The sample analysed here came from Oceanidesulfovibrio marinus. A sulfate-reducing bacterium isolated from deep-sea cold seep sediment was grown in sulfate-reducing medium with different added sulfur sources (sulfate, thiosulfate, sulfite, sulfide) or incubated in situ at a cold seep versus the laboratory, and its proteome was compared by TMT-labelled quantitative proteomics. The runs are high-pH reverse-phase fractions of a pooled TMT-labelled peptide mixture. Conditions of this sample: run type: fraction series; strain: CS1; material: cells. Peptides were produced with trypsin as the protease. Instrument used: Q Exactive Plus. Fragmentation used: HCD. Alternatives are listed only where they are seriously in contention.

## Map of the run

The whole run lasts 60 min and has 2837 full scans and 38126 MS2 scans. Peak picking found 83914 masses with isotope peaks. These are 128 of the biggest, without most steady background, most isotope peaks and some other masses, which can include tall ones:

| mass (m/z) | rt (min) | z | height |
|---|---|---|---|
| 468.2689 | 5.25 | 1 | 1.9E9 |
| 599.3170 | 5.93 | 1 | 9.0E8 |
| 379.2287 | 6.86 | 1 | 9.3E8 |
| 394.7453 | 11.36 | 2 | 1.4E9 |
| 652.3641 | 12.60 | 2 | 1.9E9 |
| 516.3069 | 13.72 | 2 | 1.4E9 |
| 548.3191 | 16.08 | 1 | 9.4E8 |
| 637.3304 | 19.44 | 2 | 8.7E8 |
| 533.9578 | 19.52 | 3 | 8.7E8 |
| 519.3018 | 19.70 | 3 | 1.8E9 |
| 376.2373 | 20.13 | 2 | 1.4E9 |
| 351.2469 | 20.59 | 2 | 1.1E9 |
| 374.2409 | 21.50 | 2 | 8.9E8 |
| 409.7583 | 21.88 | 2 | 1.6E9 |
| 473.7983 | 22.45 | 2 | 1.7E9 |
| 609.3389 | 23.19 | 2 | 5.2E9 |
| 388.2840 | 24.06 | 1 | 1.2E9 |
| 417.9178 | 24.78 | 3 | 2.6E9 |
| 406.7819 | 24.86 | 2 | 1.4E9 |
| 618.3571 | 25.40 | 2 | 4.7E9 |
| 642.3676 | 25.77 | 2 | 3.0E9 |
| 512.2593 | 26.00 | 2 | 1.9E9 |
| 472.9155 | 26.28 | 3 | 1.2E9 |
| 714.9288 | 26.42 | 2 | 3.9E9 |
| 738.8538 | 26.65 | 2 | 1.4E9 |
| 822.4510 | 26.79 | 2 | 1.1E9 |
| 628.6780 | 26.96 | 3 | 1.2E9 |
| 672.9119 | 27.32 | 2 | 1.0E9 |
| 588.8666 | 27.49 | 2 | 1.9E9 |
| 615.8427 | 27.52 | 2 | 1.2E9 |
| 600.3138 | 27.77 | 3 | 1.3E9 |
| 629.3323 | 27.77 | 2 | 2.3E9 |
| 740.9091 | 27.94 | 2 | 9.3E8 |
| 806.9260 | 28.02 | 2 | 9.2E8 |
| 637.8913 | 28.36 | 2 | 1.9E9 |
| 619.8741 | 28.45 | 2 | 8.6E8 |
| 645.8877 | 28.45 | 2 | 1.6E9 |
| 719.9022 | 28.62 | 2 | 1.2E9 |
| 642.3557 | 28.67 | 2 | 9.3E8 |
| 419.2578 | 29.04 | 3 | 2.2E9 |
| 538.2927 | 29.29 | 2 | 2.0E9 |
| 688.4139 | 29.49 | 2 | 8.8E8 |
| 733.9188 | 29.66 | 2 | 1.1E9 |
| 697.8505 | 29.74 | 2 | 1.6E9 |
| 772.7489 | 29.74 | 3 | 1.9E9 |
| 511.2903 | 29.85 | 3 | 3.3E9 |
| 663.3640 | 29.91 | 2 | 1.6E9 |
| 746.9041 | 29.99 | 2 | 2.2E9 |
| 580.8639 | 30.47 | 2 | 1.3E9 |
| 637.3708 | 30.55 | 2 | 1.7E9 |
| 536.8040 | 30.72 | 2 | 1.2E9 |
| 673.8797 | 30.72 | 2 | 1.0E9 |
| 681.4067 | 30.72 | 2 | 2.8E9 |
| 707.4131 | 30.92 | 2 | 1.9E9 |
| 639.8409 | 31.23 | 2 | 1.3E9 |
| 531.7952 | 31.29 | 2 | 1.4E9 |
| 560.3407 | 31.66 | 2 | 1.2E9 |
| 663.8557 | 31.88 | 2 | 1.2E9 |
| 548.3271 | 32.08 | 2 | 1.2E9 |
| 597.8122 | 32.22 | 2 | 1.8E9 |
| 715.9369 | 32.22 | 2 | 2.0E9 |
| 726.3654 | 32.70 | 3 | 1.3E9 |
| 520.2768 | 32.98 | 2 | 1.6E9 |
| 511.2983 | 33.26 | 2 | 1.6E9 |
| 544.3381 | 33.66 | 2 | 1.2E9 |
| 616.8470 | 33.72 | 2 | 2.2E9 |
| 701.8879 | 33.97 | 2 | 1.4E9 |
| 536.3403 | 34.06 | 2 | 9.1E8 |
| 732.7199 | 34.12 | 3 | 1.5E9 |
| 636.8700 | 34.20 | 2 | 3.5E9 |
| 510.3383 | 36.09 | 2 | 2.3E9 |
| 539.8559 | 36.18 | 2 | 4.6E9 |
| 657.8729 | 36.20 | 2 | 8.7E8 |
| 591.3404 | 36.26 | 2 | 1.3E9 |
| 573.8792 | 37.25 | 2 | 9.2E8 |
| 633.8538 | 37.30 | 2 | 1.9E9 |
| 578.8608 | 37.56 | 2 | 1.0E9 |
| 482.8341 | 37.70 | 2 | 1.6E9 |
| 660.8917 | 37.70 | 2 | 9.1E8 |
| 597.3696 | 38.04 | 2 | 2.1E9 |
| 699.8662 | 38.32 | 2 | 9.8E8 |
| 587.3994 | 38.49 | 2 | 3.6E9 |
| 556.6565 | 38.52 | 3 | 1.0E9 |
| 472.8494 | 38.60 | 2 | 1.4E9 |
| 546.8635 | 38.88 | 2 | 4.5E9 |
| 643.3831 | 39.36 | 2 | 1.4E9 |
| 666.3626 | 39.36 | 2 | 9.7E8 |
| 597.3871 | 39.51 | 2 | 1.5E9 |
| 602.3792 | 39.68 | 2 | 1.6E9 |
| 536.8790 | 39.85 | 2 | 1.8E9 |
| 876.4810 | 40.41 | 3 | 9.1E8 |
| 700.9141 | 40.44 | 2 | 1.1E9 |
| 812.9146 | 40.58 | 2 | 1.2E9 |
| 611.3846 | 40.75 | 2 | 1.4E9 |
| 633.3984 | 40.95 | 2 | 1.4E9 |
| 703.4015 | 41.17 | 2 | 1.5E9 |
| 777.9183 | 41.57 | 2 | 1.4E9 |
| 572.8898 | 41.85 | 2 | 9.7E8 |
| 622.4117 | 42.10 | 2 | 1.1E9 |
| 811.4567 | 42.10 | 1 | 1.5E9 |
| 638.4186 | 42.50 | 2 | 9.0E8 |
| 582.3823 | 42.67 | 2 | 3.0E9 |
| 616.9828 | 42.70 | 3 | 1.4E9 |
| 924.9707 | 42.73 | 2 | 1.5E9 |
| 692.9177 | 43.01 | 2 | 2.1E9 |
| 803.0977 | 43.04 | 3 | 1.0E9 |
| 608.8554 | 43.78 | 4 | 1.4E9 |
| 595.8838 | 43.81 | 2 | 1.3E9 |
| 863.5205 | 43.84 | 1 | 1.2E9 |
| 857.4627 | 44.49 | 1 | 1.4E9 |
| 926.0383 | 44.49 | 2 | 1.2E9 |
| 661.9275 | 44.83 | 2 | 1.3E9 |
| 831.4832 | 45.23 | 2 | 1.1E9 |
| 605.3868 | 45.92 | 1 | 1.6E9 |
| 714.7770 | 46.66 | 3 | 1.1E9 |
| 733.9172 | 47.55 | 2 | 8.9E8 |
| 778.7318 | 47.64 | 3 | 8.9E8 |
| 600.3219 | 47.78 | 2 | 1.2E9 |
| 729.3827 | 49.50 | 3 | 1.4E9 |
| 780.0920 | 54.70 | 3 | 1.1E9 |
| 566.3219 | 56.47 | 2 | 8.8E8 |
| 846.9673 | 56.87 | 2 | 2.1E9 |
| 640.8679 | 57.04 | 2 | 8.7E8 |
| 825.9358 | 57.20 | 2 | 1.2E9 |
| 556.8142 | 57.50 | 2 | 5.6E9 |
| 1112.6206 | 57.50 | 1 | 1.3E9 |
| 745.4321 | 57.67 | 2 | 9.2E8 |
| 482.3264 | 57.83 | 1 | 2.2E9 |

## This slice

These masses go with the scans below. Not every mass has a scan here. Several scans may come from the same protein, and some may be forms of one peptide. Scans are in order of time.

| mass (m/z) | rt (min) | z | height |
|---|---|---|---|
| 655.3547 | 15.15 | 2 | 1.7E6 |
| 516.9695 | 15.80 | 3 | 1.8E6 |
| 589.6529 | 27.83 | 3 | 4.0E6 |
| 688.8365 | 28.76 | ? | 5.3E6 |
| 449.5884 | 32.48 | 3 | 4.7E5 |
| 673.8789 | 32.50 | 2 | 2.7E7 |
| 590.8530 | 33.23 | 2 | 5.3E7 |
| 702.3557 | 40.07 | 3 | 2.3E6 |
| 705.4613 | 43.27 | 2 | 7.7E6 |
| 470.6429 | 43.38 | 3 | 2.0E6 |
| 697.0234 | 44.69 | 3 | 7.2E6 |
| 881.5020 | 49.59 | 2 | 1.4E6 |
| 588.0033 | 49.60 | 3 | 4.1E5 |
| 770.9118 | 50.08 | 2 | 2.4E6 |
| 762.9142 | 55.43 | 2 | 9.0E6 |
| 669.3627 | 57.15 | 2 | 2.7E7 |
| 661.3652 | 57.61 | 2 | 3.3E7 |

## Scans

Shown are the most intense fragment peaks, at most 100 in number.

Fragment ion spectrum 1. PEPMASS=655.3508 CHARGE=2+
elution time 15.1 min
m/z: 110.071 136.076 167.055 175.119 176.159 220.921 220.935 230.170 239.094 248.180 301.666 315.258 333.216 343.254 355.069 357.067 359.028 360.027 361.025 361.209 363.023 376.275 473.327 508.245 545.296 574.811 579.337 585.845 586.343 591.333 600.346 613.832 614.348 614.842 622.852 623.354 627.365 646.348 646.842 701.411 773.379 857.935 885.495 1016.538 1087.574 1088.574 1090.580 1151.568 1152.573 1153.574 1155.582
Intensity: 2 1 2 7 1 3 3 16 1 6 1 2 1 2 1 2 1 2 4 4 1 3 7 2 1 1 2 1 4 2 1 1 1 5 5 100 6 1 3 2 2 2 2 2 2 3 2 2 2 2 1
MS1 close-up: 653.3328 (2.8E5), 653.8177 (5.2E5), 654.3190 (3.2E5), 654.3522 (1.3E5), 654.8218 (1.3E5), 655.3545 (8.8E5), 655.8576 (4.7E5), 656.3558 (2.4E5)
Best candidate: (tmt)-MM(ox)TNNPK(tmt)
Confidence: 90%
Runners-up: -
Matched peaks: intact tag at 230.170; a1+ at 333.216; b1+ at 361.209; y1+ at 376.275; y2+ at 473.327; b2+ at 508.245; b3-CH4SO+ at 545.296; precursor-CH4SO++ at 623.354; precursor-H2O++ at 646.348; precursor-NH3++ at 646.842; y4+ at 701.411; b5-CH4SO+ at 773.379; y6-CH4SO+ at 885.495

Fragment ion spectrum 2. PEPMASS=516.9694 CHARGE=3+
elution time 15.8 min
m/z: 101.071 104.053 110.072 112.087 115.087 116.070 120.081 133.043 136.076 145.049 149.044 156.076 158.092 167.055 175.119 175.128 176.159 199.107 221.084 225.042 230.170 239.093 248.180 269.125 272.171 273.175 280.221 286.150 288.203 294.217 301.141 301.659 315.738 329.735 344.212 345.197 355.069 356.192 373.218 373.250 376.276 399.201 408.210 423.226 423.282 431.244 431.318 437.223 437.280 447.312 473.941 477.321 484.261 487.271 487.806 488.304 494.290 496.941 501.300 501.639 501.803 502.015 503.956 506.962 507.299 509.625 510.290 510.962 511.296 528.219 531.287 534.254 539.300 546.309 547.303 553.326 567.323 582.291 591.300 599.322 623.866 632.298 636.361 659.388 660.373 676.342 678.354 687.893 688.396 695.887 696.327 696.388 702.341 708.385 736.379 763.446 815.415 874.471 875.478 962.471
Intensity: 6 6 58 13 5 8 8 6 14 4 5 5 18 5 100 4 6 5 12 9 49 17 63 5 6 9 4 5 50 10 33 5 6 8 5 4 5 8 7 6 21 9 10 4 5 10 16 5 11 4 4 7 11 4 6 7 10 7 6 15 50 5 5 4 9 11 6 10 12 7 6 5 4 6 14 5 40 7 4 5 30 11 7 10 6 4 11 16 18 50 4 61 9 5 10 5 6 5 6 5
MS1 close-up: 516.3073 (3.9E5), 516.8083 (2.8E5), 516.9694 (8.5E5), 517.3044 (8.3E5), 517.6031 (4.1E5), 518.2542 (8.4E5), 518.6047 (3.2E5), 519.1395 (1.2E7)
Best candidate: (tmt)-K(tmt)ASQEMLQR
Confidence: 99%
Runners-up: -
Matched peaks: Q immonium at 101.071; M immonium at 104.053; R-NH3 immonium at 112.087; y1-NH3+ at 158.092; y1+ at 175.119; intact tag at 230.170; y2-NH3+ at 286.150; b1++ at 294.217; b2++ at 329.735; b3++ at 373.250; b4++ at 437.280; b5++ at 501.803; precursor-H2O+++ at 510.962; precursor-NH3+++ at 511.296; y4+ at 547.303; b6++ at 567.323; b7++ at 623.866; y5+ at 676.342; b8++ at 687.893; b8++ iso1 at 688.396; y8+ at 962.471

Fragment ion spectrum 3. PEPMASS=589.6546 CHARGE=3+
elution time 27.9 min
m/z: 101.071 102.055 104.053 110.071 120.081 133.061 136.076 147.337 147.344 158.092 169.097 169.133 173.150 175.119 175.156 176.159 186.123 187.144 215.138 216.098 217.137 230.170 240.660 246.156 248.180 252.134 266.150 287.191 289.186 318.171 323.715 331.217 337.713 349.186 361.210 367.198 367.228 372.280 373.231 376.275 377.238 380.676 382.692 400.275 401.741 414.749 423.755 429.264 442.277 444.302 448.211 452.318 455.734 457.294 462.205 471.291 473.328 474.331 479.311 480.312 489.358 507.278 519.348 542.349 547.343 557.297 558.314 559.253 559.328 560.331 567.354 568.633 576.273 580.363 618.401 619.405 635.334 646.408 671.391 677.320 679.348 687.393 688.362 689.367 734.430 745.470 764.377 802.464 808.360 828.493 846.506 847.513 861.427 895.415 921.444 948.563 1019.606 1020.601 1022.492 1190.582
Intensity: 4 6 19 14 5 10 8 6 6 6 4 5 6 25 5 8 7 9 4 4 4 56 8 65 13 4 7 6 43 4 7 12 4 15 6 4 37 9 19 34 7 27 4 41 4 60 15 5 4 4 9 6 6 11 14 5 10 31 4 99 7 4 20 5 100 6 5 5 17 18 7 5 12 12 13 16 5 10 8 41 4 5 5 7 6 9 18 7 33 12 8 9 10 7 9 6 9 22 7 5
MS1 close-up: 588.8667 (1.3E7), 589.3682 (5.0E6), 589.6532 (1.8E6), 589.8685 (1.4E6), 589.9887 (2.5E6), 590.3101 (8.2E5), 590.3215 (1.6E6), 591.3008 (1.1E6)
Best candidate: (tmt)-HLPPATLMTNTDAR
Confidence: 99%
Runners-up: -
Matched peaks: M immonium at 104.053; H immonium at 110.071; y1-NH3+ at 158.092; internal-PA at 169.097; y1+ at 175.119; internal-TL-CO at 187.144; internal-TL at 215.138; internal-TN at 216.098; intact tag at 230.170; b2++ at 240.660; y2+ at 246.156; internal-PPA at 266.150; b3++ at 289.186; b4++ at 337.713; internal-PPAT at 367.198; b1+ at 367.228; b5++ at 373.231; b6-H2O++ at 414.749; b6++ at 423.755; a2+ at 452.318; b7-H2O++ at 471.291; b2+ at 480.312; y5+ at 576.273; y6+ at 677.320; y7+ at 808.360; b6-H2O+ at 828.493; b6+ at 846.506; b6+ iso1 at 847.513; y8+ at 921.444; y9+ at 1022.492; y11+ at 1190.582

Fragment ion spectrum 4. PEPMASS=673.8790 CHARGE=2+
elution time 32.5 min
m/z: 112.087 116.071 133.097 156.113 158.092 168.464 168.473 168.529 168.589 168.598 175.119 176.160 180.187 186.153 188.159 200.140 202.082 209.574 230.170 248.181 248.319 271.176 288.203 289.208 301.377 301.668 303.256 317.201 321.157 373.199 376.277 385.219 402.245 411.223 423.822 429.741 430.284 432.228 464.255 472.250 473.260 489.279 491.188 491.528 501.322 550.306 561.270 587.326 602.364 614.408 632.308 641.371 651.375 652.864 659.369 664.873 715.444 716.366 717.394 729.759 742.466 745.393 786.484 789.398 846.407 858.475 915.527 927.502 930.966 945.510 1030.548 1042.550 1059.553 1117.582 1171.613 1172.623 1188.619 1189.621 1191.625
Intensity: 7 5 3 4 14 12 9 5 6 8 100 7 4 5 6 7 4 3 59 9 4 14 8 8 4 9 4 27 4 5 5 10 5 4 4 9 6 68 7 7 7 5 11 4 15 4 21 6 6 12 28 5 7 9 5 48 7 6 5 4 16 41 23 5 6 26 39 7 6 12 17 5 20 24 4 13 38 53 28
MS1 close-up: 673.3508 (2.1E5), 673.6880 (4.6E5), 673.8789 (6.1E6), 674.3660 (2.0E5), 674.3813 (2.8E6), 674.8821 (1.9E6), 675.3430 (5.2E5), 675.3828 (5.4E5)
Best candidate: (tmt)-SDEALLSNIR
Confidence: 99%
Runners-up: -
Matched peaks: R-NH3 immonium at 112.087; y1-NH3+ at 158.092; y1+ at 175.119; internal-SN at 202.082; intact tag at 230.170; y2-NH3+ at 271.176; y2+ at 288.203; a1+ at 289.208; b1+ at 317.201; y3-NH3+ at 385.219; y3+ at 402.245; b2+ at 432.228; y4-NH3+ at 472.250; y4+ at 489.279; b3+ at 561.270; y5+ at 602.364; b4+ at 632.308; precursor-H2O++ at 664.873; y6+ at 715.444; a5+ at 717.394; b5+ at 745.393; y7+ at 786.484; b6+ at 858.475; y8+ at 915.527; b7-H2O+ at 927.502; b7+ at 945.510; y9+ at 1030.548; b8+ at 1059.553; b9+ at 1172.623

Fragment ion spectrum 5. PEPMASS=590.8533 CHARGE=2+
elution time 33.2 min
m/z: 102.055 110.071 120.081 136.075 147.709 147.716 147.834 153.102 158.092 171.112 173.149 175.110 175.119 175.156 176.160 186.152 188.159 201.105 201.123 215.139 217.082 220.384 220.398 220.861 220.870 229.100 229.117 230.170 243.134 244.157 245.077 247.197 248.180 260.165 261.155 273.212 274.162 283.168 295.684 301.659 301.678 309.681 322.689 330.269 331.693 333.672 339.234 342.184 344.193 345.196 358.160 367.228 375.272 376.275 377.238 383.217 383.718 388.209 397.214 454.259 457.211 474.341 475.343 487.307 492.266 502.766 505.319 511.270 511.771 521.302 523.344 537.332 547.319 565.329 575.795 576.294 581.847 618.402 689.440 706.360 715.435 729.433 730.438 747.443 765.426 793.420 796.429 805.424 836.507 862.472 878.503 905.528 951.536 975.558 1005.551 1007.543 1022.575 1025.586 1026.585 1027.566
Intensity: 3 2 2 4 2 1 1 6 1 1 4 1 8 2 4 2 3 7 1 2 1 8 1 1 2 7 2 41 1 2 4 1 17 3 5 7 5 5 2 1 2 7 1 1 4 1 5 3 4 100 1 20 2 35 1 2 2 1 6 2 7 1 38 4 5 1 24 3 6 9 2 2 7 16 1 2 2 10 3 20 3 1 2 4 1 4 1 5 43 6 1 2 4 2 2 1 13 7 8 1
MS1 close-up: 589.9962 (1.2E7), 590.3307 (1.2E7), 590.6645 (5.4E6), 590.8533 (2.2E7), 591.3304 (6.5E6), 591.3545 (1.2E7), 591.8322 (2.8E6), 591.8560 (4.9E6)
Best candidate: unidentified

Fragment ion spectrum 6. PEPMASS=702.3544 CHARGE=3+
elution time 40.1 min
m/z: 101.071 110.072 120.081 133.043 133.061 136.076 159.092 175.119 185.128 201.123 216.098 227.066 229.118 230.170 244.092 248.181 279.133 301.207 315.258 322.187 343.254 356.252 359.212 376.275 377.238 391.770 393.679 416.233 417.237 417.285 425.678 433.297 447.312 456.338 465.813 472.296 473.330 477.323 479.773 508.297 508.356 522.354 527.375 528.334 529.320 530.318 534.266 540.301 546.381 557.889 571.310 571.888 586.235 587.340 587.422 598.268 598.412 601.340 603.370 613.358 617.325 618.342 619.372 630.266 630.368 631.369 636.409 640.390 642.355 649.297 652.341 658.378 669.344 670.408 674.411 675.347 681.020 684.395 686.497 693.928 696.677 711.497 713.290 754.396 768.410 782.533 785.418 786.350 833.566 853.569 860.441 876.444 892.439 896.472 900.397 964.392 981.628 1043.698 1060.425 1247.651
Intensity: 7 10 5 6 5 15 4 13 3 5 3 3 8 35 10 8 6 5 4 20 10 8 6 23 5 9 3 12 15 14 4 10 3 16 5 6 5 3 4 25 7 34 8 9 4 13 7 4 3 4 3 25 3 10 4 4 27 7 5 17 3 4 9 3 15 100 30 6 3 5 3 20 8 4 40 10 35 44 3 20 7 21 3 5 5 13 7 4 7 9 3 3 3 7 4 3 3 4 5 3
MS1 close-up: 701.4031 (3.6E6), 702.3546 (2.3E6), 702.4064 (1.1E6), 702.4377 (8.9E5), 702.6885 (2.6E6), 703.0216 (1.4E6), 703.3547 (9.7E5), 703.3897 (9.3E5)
Best candidate: (tmt)-LIAALAAQC(cam)NHDM(ox)EFR
Confidence: 99%
Runners-up: -
Matched peaks: Q immonium at 101.071; H immonium at 110.072; F immonium at 120.081; C(cam) immonium at 133.043; y1+ at 175.119; intact tag at 230.170; a1+ at 315.258; y2+ at 322.187; b1+ at 343.254; y6-CH4SO++ at 393.679; y6++ at 425.678; b2+ at 456.338; b3+ at 527.375; y4-CH4SO+ at 534.266; y4+ at 598.268; b4+ at 598.412; y5-CH4SO+ at 649.297; precursor-CH4SO+++ at 681.020; precursor-NH3+++ at 696.677; b5+ at 711.497; y5+ at 713.290; b12++ at 754.396; b6+ at 782.533; y6-CH4SO+ at 786.350; b7+ at 853.569; b14++ at 892.439; y7-CH4SO+ at 900.397; y7+ at 964.392; b8+ at 981.628; y8-CH4SO+ at 1060.425

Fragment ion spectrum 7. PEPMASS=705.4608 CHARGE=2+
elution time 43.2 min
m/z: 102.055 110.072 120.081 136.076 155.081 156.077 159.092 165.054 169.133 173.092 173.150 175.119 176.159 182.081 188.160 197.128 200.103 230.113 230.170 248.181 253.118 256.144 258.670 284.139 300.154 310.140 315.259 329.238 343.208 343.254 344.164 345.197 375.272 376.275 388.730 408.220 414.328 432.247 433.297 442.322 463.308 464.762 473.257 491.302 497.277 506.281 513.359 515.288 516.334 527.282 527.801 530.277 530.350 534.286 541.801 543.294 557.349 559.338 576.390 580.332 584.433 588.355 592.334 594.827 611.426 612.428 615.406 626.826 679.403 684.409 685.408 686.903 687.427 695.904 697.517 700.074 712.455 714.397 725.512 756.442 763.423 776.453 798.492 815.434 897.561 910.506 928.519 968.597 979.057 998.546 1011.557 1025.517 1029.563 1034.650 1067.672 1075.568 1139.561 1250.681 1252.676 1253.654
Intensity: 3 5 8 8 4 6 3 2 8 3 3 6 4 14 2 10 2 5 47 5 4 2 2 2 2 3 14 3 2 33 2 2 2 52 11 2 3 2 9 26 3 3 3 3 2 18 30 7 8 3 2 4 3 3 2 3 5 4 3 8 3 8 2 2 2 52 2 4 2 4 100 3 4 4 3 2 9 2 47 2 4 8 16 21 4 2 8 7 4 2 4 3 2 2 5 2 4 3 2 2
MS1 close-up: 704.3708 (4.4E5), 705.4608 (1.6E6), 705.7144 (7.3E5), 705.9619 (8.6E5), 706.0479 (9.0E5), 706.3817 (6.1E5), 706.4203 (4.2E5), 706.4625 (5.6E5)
Best candidate: (tmt)-IVAVIPPDK(tmt)
Confidence: 99%
Runners-up: -
Matched peaks: intact tag at 230.170; internal-PPD at 310.140; a1+ at 315.259; y4++ at 343.208; b1+ at 343.254; y1+ at 376.275; a2+ at 414.328; b2+ at 442.322; y2+ at 491.302; b3+ at 513.359; a4+ at 584.433; y3+ at 588.355; b4+ at 612.428; y4+ at 685.408; a5+ at 697.517; b5+ at 725.512; y5+ at 798.492; y6+ at 897.561; y7+ at 968.597; b8+ at 1034.650; y8+ at 1067.672

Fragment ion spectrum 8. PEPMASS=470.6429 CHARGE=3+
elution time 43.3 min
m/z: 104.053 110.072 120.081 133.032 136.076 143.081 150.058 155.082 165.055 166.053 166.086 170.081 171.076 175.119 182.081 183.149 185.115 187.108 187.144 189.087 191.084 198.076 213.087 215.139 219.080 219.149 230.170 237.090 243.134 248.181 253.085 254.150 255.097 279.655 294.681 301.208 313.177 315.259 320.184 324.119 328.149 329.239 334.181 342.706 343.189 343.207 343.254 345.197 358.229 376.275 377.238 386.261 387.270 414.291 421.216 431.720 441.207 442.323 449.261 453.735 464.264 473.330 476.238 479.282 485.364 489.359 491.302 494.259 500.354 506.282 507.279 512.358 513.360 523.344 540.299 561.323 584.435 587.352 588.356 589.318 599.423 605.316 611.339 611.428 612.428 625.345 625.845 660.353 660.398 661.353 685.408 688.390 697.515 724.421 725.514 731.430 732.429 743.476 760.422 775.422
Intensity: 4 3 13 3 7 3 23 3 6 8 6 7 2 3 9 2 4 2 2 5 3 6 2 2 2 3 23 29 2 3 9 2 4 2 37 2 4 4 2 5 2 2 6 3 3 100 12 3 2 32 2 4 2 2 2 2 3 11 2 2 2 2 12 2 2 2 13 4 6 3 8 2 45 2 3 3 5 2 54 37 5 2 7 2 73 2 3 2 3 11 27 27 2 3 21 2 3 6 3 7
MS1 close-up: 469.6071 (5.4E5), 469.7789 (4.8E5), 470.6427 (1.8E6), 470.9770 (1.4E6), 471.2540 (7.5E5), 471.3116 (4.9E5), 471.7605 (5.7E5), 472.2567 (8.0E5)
The same neutral mass as scan 7, in a different charge state and at about the same time. The peaks in common include scan 7's b3+, b4+, b5+, y1+, y2+, y3+, y4+ and y4++.
Best candidate: (tmt)-IVAVIPPDK(tmt)
Confidence: 99%
Runners-up: -
Matched peaks: internal-PD at 213.087; intact tag at 230.170; y3++ at 294.681; a1+ at 315.259; y4++ at 343.207; b1+ at 343.254; y1+ at 376.275; b2+ at 442.323; a3+ at 485.364; y2+ at 491.302; b3+ at 513.360; a4+ at 584.435; y3+ at 588.356; b4+ at 612.428; y4+ at 685.408; a5+ at 697.515; b5+ at 725.514

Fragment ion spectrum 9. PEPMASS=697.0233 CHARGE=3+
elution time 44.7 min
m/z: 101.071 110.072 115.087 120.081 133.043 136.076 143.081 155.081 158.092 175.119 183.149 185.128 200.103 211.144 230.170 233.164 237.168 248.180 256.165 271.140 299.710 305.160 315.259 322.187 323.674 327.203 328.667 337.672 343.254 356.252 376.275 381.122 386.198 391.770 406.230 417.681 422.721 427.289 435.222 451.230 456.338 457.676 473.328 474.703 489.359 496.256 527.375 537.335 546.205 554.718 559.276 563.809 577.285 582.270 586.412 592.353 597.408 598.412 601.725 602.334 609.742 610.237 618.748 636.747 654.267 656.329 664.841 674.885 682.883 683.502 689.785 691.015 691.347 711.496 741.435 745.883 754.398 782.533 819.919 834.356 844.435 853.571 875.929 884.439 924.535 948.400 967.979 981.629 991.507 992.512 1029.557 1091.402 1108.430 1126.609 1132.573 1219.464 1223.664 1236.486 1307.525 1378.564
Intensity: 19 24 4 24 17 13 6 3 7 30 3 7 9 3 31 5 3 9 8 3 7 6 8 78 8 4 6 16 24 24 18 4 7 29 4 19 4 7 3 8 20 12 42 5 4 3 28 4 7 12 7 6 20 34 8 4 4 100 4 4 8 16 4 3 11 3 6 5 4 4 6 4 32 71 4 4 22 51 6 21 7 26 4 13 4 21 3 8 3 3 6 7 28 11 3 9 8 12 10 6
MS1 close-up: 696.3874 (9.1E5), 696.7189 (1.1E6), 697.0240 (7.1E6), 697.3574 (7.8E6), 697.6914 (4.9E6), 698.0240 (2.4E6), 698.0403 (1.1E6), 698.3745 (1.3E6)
Relative to scan 6, the neutral mass is about 15.99 Da lighter. The peaks in common include that scan's b4+, b5+, b6+, b7+, b8+, b12++, y1+ and y2+. Shifted by that mass, divided by the ion's charge: scan 6's b14++ to 884.439, y4+ to 582.270, y6++ to 417.681, y7+ to 948.400.
Best candidate: (tmt)-LIAALAAQC(cam)NHDMEFR
Confidence: 99%
Runners-up: -
Matched peaks: Q immonium at 101.071; H immonium at 110.072; internal-AA-CO at 115.087; F immonium at 120.081; C(cam) immonium at 133.043; internal-AA at 143.081; y1-NH3+ at 158.092; y1+ at 175.119; internal-IA at 185.128; internal-AQ at 200.103; intact tag at 230.170; internal-IAA at 256.165; internal-AAQ at 271.140; y2-NH3+ at 305.160; a1+ at 315.259; y2+ at 322.187; internal-AALA at 327.203; b1+ at 343.254; y6++ at 417.681; y3+ at 451.230; b2+ at 456.338; y7++ at 474.703; b3+ at 527.375; y8-NH3++ at 546.205; y8++ at 554.718; y4+ at 582.270; b4+ at 598.412; y9-H2O++ at 609.742; y9-NH3++ at 610.237; y9++ at 618.748; y10++ at 654.267; a5+ at 683.502; y11++ at 689.785; precursor-H2O+++ at 691.015; precursor-NH3+++ at 691.347; b5+ at 711.496; b12-NH3++ at 745.883; b12++ at 754.398; b6+ at 782.533; b13++ at 819.919; y6+ at 834.356; b7+ at 853.571; b14-NH3++ at 875.929; b14++ at 884.439; y7+ at 948.400; b8+ at 981.629; y8-NH3+ at 1091.402; y8+ at 1108.430; y9-NH3+ at 1219.464; y9+ at 1236.486; y10+ at 1307.525; y11+ at 1378.564
Apparently also in the isolation window: (tmt)-MDTPPPPPPVELESSLR [z=3] - b3+ at 577.285; y9+ at 1029.557; y10+ at 1126.609; y11+ at 1223.664

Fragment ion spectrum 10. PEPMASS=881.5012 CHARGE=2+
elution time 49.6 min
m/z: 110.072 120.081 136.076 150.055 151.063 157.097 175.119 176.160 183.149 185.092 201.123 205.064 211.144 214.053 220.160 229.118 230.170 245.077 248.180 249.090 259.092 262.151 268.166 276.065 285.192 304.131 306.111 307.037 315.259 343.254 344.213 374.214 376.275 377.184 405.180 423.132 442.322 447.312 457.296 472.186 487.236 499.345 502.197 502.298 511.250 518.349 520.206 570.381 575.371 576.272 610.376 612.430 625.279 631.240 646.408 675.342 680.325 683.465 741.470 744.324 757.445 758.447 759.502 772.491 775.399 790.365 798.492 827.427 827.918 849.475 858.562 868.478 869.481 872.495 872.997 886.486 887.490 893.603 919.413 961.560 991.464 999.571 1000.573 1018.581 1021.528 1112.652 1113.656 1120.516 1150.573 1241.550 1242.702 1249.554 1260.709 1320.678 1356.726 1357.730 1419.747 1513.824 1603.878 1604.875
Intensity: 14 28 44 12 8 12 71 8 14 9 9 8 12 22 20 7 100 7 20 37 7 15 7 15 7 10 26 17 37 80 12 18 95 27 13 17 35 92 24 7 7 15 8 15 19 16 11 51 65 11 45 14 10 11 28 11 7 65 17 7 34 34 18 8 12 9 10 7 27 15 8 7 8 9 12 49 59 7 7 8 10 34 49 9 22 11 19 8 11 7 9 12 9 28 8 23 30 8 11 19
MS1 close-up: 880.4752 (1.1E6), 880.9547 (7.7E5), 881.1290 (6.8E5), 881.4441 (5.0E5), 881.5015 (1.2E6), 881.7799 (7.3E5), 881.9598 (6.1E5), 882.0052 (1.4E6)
Best candidate: (tmt)-IVGLEGYGIEVVER
Confidence: 99%
Runners-up: -
Matched peaks: Y immonium at 136.076; y1+ at 175.119; intact tag at 230.170; a1+ at 315.259; b1+ at 343.254; b2+ at 442.322; b3+ at 499.345; y4+ at 502.298; b4+ at 612.430; b5+ at 741.470; b6+ at 798.492; precursor-H2O++ at 872.495; precursor-H2O++ iso1 at 872.997; b7+ at 961.560; b8-H2O+ at 1000.573; b8+ at 1018.581; y9+ at 1021.528; b9-H2O+ at 1113.656; y10+ at 1150.573; b10-H2O+ at 1242.702; b10+ at 1260.709; y12+ at 1320.678; y13+ at 1419.747

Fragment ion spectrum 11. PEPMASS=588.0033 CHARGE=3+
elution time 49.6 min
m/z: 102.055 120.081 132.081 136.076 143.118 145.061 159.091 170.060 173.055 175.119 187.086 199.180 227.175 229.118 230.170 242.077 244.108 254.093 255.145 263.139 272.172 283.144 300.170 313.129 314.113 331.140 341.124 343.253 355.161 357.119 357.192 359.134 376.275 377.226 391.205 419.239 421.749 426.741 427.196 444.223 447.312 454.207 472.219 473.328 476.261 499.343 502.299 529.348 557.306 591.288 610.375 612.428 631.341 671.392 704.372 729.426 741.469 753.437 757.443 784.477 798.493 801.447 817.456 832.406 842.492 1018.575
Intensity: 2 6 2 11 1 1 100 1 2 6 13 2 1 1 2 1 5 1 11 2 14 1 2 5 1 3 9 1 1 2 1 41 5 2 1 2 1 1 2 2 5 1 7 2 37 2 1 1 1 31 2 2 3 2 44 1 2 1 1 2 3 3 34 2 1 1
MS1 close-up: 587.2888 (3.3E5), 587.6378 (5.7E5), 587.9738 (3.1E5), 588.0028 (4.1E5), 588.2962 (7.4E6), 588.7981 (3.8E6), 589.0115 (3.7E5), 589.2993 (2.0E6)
The same neutral mass as scan 10, at another charge and at about the same time. Shared peaks include scan 10's b1+, b3+, b4+, b5+, b6+, b8+, y1+ and y4+.
Best candidate: (tmt)-IVGLEGYGIEVVER
Confidence: 90%
Runners-up: -
Matched peaks: E immonium at 102.055; Y immonium at 136.076; y1+ at 175.119; intact tag at 230.170; b1+ at 343.253; b3+ at 499.343; y4+ at 502.299; b4+ at 612.428; y5+ at 631.341; b5+ at 741.469; b6+ at 798.493; y7+ at 801.447; b8+ at 1018.575

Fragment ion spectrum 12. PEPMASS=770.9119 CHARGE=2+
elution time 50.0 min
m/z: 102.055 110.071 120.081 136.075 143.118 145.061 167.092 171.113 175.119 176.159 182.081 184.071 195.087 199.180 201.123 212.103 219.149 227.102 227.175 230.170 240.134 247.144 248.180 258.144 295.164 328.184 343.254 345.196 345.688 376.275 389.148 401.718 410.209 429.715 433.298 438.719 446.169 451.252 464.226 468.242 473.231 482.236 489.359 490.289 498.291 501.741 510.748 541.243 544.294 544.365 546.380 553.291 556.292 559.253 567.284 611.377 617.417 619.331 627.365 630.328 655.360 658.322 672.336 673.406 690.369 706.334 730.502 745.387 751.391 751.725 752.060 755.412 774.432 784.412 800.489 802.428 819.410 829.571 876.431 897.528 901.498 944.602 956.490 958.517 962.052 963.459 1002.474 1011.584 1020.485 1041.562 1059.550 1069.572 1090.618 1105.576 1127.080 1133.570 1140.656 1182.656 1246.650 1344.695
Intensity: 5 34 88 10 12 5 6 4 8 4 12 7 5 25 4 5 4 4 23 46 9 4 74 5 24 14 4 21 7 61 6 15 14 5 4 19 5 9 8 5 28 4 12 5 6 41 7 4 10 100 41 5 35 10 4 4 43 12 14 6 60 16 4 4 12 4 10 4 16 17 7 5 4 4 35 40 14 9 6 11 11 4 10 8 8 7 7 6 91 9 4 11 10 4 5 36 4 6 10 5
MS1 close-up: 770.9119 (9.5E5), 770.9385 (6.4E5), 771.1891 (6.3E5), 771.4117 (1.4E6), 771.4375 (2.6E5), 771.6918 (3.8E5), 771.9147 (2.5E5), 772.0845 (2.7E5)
Best candidate: (tmt)-M(ox)IEAEGSGILLY
Confidence: 99%
Runners-up: -
Matched peaks: E immonium at 102.055; Y immonium at 136.075; y1+ at 182.081; intact tag at 230.170; y2+ at 295.164; b2+ at 490.289; b3+ at 619.331; b4+ at 690.369; b5-CH4SO+ at 755.412; b5+ at 819.410; b6+ at 876.431; b8-CH4SO+ at 956.490; b7+ at 963.459; b8-H2O+ at 1002.474; b8+ at 1020.485; b9-CH4SO+ at 1069.572; a9+ at 1105.576; b9+ at 1133.570; b10-CH4SO+ at 1182.656; b10+ at 1246.650

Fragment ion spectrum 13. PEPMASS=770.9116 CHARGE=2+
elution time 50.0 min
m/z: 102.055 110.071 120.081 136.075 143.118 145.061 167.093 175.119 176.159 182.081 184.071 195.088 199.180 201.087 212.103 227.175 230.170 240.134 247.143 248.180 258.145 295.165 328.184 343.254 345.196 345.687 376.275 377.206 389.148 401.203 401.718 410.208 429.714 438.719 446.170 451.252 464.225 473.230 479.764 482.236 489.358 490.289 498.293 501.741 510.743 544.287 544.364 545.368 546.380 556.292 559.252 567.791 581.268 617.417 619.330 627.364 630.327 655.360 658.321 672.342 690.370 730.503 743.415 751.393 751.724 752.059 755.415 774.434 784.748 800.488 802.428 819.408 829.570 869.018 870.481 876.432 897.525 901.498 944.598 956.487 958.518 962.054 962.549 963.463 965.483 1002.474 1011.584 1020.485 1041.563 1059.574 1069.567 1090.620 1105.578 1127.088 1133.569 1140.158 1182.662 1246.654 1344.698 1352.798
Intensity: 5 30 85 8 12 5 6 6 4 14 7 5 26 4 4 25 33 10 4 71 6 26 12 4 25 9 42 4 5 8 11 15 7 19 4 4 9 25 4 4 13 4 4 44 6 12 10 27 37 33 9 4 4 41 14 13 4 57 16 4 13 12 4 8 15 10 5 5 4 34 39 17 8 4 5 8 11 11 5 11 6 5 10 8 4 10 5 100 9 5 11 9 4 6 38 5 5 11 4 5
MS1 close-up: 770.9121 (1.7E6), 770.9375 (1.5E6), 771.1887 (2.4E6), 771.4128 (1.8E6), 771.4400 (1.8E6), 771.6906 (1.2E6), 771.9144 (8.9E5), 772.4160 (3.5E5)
The same precursor as scan 12 and at about the same time. The peaks in common include scan 12's b5+, b6+, b7+, b8+, b9+, b10+, y1+ and y2+.
Best candidate: (tmt)-M(ox)IEAEGSGILLY
Confidence: 99%
Runners-up: -
Matched peaks: E immonium at 102.055; Y immonium at 136.075; y1+ at 182.081; intact tag at 230.170; y2+ at 295.165; b1+ at 377.206; b2+ at 490.289; b3+ at 619.330; b4+ at 690.370; b5-CH4SO+ at 755.415; b5+ at 819.408; b6+ at 876.432; b8-CH4SO+ at 956.487; b7+ at 963.463; b8-H2O+ at 1002.474; b8+ at 1020.485; b9-CH4SO+ at 1069.567; a9+ at 1105.578; b9+ at 1133.569; b10-CH4SO+ at 1182.662; b10+ at 1246.654

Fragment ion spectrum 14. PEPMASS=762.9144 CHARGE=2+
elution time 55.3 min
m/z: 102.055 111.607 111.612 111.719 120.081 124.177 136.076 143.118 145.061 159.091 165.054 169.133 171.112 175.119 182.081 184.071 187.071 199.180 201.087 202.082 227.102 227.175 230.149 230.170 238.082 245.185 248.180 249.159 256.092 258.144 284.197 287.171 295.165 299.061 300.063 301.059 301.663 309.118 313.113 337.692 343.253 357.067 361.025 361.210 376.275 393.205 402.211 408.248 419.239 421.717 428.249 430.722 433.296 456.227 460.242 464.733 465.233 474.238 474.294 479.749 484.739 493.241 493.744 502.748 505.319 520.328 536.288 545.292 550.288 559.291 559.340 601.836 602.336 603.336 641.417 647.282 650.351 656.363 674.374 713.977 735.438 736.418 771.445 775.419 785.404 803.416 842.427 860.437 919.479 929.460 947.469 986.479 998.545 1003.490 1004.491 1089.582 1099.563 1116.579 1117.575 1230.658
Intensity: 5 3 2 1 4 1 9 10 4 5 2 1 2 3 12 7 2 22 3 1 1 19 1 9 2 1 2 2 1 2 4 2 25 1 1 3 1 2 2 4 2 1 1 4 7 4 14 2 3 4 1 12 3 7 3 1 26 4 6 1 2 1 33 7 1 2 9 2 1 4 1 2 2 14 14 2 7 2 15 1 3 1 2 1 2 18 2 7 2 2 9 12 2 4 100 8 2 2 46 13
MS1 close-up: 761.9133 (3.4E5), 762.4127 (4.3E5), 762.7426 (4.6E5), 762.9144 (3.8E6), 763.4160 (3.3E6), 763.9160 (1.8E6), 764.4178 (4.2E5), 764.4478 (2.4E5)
Relative to scan 13, this peptide measures about 15.99 Da lighter. The peaks in common include scan 13's y1+ and y2+. Moved by the same mass: that scan's b1+ to 361.210, b2+ to 474.294, b3+ to 603.336, b4+ to 674.374, b5+ to 803.416.
Best candidate: (tmt)-MIEAEGSGILLY
Confidence: 99%
Runners-up: -
Matched peaks: E immonium at 102.055; Y immonium at 136.076; internal-GI-CO at 143.118; internal-GS at 145.061; internal-GI at 171.112; y1+ at 182.081; internal-GSG-H2O at 184.071; internal-EG at 187.071; internal-IL-CO at 199.180; internal-EA at 201.087; internal-GSG at 202.082; internal-IL at 227.175; intact tag at 230.170; internal-SGI at 258.144; internal-GIL at 284.197; y2+ at 295.165; b1+ at 361.210; y3+ at 408.248; b2+ at 474.294; b3+ at 603.336; b4-H2O+ at 656.363; b4+ at 674.374; a5+ at 775.419; b5-H2O+ at 785.404; b5+ at 803.416; b6-H2O+ at 842.427; b6+ at 860.437; a7+ at 919.479; b7-H2O+ at 929.460; b7+ at 947.469; b8-H2O+ at 986.479; b8+ at 1004.491; a9+ at 1089.582; b9-H2O+ at 1099.563; b9+ at 1117.575; b10+ at 1230.658

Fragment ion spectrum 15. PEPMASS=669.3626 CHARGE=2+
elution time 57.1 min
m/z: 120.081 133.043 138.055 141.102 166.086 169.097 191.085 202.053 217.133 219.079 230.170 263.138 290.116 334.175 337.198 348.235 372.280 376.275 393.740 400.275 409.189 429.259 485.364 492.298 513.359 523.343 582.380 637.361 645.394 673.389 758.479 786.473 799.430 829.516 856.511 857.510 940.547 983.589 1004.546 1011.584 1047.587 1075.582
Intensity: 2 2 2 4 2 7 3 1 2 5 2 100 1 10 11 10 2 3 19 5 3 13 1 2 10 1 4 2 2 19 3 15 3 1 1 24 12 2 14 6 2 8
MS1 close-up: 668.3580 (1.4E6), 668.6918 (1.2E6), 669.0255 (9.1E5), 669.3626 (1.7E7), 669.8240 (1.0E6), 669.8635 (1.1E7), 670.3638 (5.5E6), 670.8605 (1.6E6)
Best candidate: (tmt)-GLIC(cam)LAM(ox)APF
Confidence: 99%
Runners-up: -
Matched peaks: F immonium at 120.081; C(cam) immonium at 133.043; internal-AP-CO at 141.102; y1+ at 166.086; internal-AP at 169.097; internal-AM(ox)-CO at 191.085; internal-AM(ox) at 219.079; intact tag at 230.170; y2+ at 263.138; internal-AM(ox)A at 290.116; y3+ at 334.175; a2+ at 372.280; b2+ at 400.275; a3+ at 485.364; b3+ at 513.359; precursor-CH4SO++ at 637.361; a4+ at 645.394; b4+ at 673.389; a5+ at 758.479; b5+ at 786.473; a6+ at 829.516; b6+ at 857.510; b7-CH4SO+ at 940.547; b7+ at 1004.546; b8-CH4SO+ at 1011.584; a8+ at 1047.587; b8+ at 1075.582

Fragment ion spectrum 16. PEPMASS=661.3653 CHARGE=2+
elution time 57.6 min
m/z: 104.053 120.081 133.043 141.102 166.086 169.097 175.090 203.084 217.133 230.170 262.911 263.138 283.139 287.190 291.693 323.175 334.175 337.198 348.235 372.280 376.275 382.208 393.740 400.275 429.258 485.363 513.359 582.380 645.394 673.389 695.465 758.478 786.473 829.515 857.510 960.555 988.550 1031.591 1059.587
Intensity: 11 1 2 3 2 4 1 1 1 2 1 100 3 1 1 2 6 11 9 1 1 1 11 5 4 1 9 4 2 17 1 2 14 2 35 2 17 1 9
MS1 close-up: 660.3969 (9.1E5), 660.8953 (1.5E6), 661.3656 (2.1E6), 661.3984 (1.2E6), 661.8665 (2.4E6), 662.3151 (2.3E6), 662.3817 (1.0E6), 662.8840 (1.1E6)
Relative to scan 15, this peptide measures about 15.99 Da lighter. Shared peaks include scan 15's b2+, b3+, b4+, b5+, b6+, y1+, y2+ and y3+. Moved by the same mass: that scan's b7+ to 988.550, b8+ to 1059.587.
Best candidate: (tmt)-GLIC(cam)LAMAPF
Confidence: 99%
Runners-up: -
Matched peaks: M immonium at 104.053; F immonium at 120.081; C(cam) immonium at 133.043; internal-AP-CO at 141.102; y1+ at 166.086; internal-AP at 169.097; internal-AM-CO at 175.090; internal-AM at 203.084; intact tag at 230.170; y2+ at 263.138; b1+ at 287.190; y3+ at 334.175; a2+ at 372.280; b2+ at 400.275; a3+ at 485.363; b3+ at 513.359; a4+ at 645.394; b4+ at 673.389; a5+ at 758.478; b5+ at 786.473; a6+ at 829.515; b6+ at 857.510; a7+ at 960.555; b7+ at 988.550; a8+ at 1031.591; b8+ at 1059.587

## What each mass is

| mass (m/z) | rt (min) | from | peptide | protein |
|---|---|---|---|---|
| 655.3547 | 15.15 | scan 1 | (tmt)-MM(ox)TNNPK(tmt) | ribBA |
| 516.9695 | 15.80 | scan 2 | (tmt)-K(tmt)ASQEMLQR | DNA 3'-5' helicase (A0A6P1ZFX8) |
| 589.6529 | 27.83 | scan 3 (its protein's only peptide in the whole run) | (tmt)-HLPPATLMTNTDAR | Uncharacterized protein (A0ABX6NDF2) (rests on one peptide) |
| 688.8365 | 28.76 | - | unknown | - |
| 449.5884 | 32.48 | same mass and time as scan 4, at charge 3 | (tmt)-SDEALLSNIR | DNA 3'-5' helicase (A0A6P1ZFX8) |
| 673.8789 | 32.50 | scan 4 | (tmt)-SDEALLSNIR | DNA 3'-5' helicase (A0A6P1ZFX8) |
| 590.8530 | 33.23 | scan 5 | unknown | - |
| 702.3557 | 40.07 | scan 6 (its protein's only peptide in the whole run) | (tmt)-LIAALAAQC(cam)NHDM(ox)EFR | Uncharacterized protein (A0ABX6NF44) (rests on one peptide) |
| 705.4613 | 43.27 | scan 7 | (tmt)-IVAVIPPDK(tmt) | DNA 3'-5' helicase (A0A6P1ZFX8) |
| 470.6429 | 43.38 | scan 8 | (tmt)-IVAVIPPDK(tmt) | DNA 3'-5' helicase (A0A6P1ZFX8) |
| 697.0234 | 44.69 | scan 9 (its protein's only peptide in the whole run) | (tmt)-LIAALAAQC(cam)NHDMEFR | Uncharacterized protein (A0ABX6NF44) (rests on one peptide) |
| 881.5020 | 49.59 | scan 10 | (tmt)-IVGLEGYGIEVVER | ribBA |
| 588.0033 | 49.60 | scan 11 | (tmt)-IVGLEGYGIEVVER | ribBA |
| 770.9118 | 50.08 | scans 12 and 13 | (tmt)-M(ox)IEAEGSGILLY | ribBA |
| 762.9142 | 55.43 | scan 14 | (tmt)-MIEAEGSGILLY | ribBA |
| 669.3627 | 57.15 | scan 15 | (tmt)-GLIC(cam)LAM(ox)APF | ribBA |
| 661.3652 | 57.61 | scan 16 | (tmt)-GLIC(cam)LAMAPF | ribBA |

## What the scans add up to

- Scans 1, 10, 11, 12, 13, 14, 15 and 16: 4 peptides of Riboflavin biosynthesis protein RibBA (ribBA, A0A6M4X8P4). These scans cover residues 54-63, 281-292, 351-357 and 359-372 of its 413 residues.
- Scans 2, 4, 7 and 8: 3 peptides of DNA 3'-5' helicase (DQK91_10835, A0A6P1ZFX8). These scans cover residues 63-71, 208-217 and 695-703 of its 726 residues.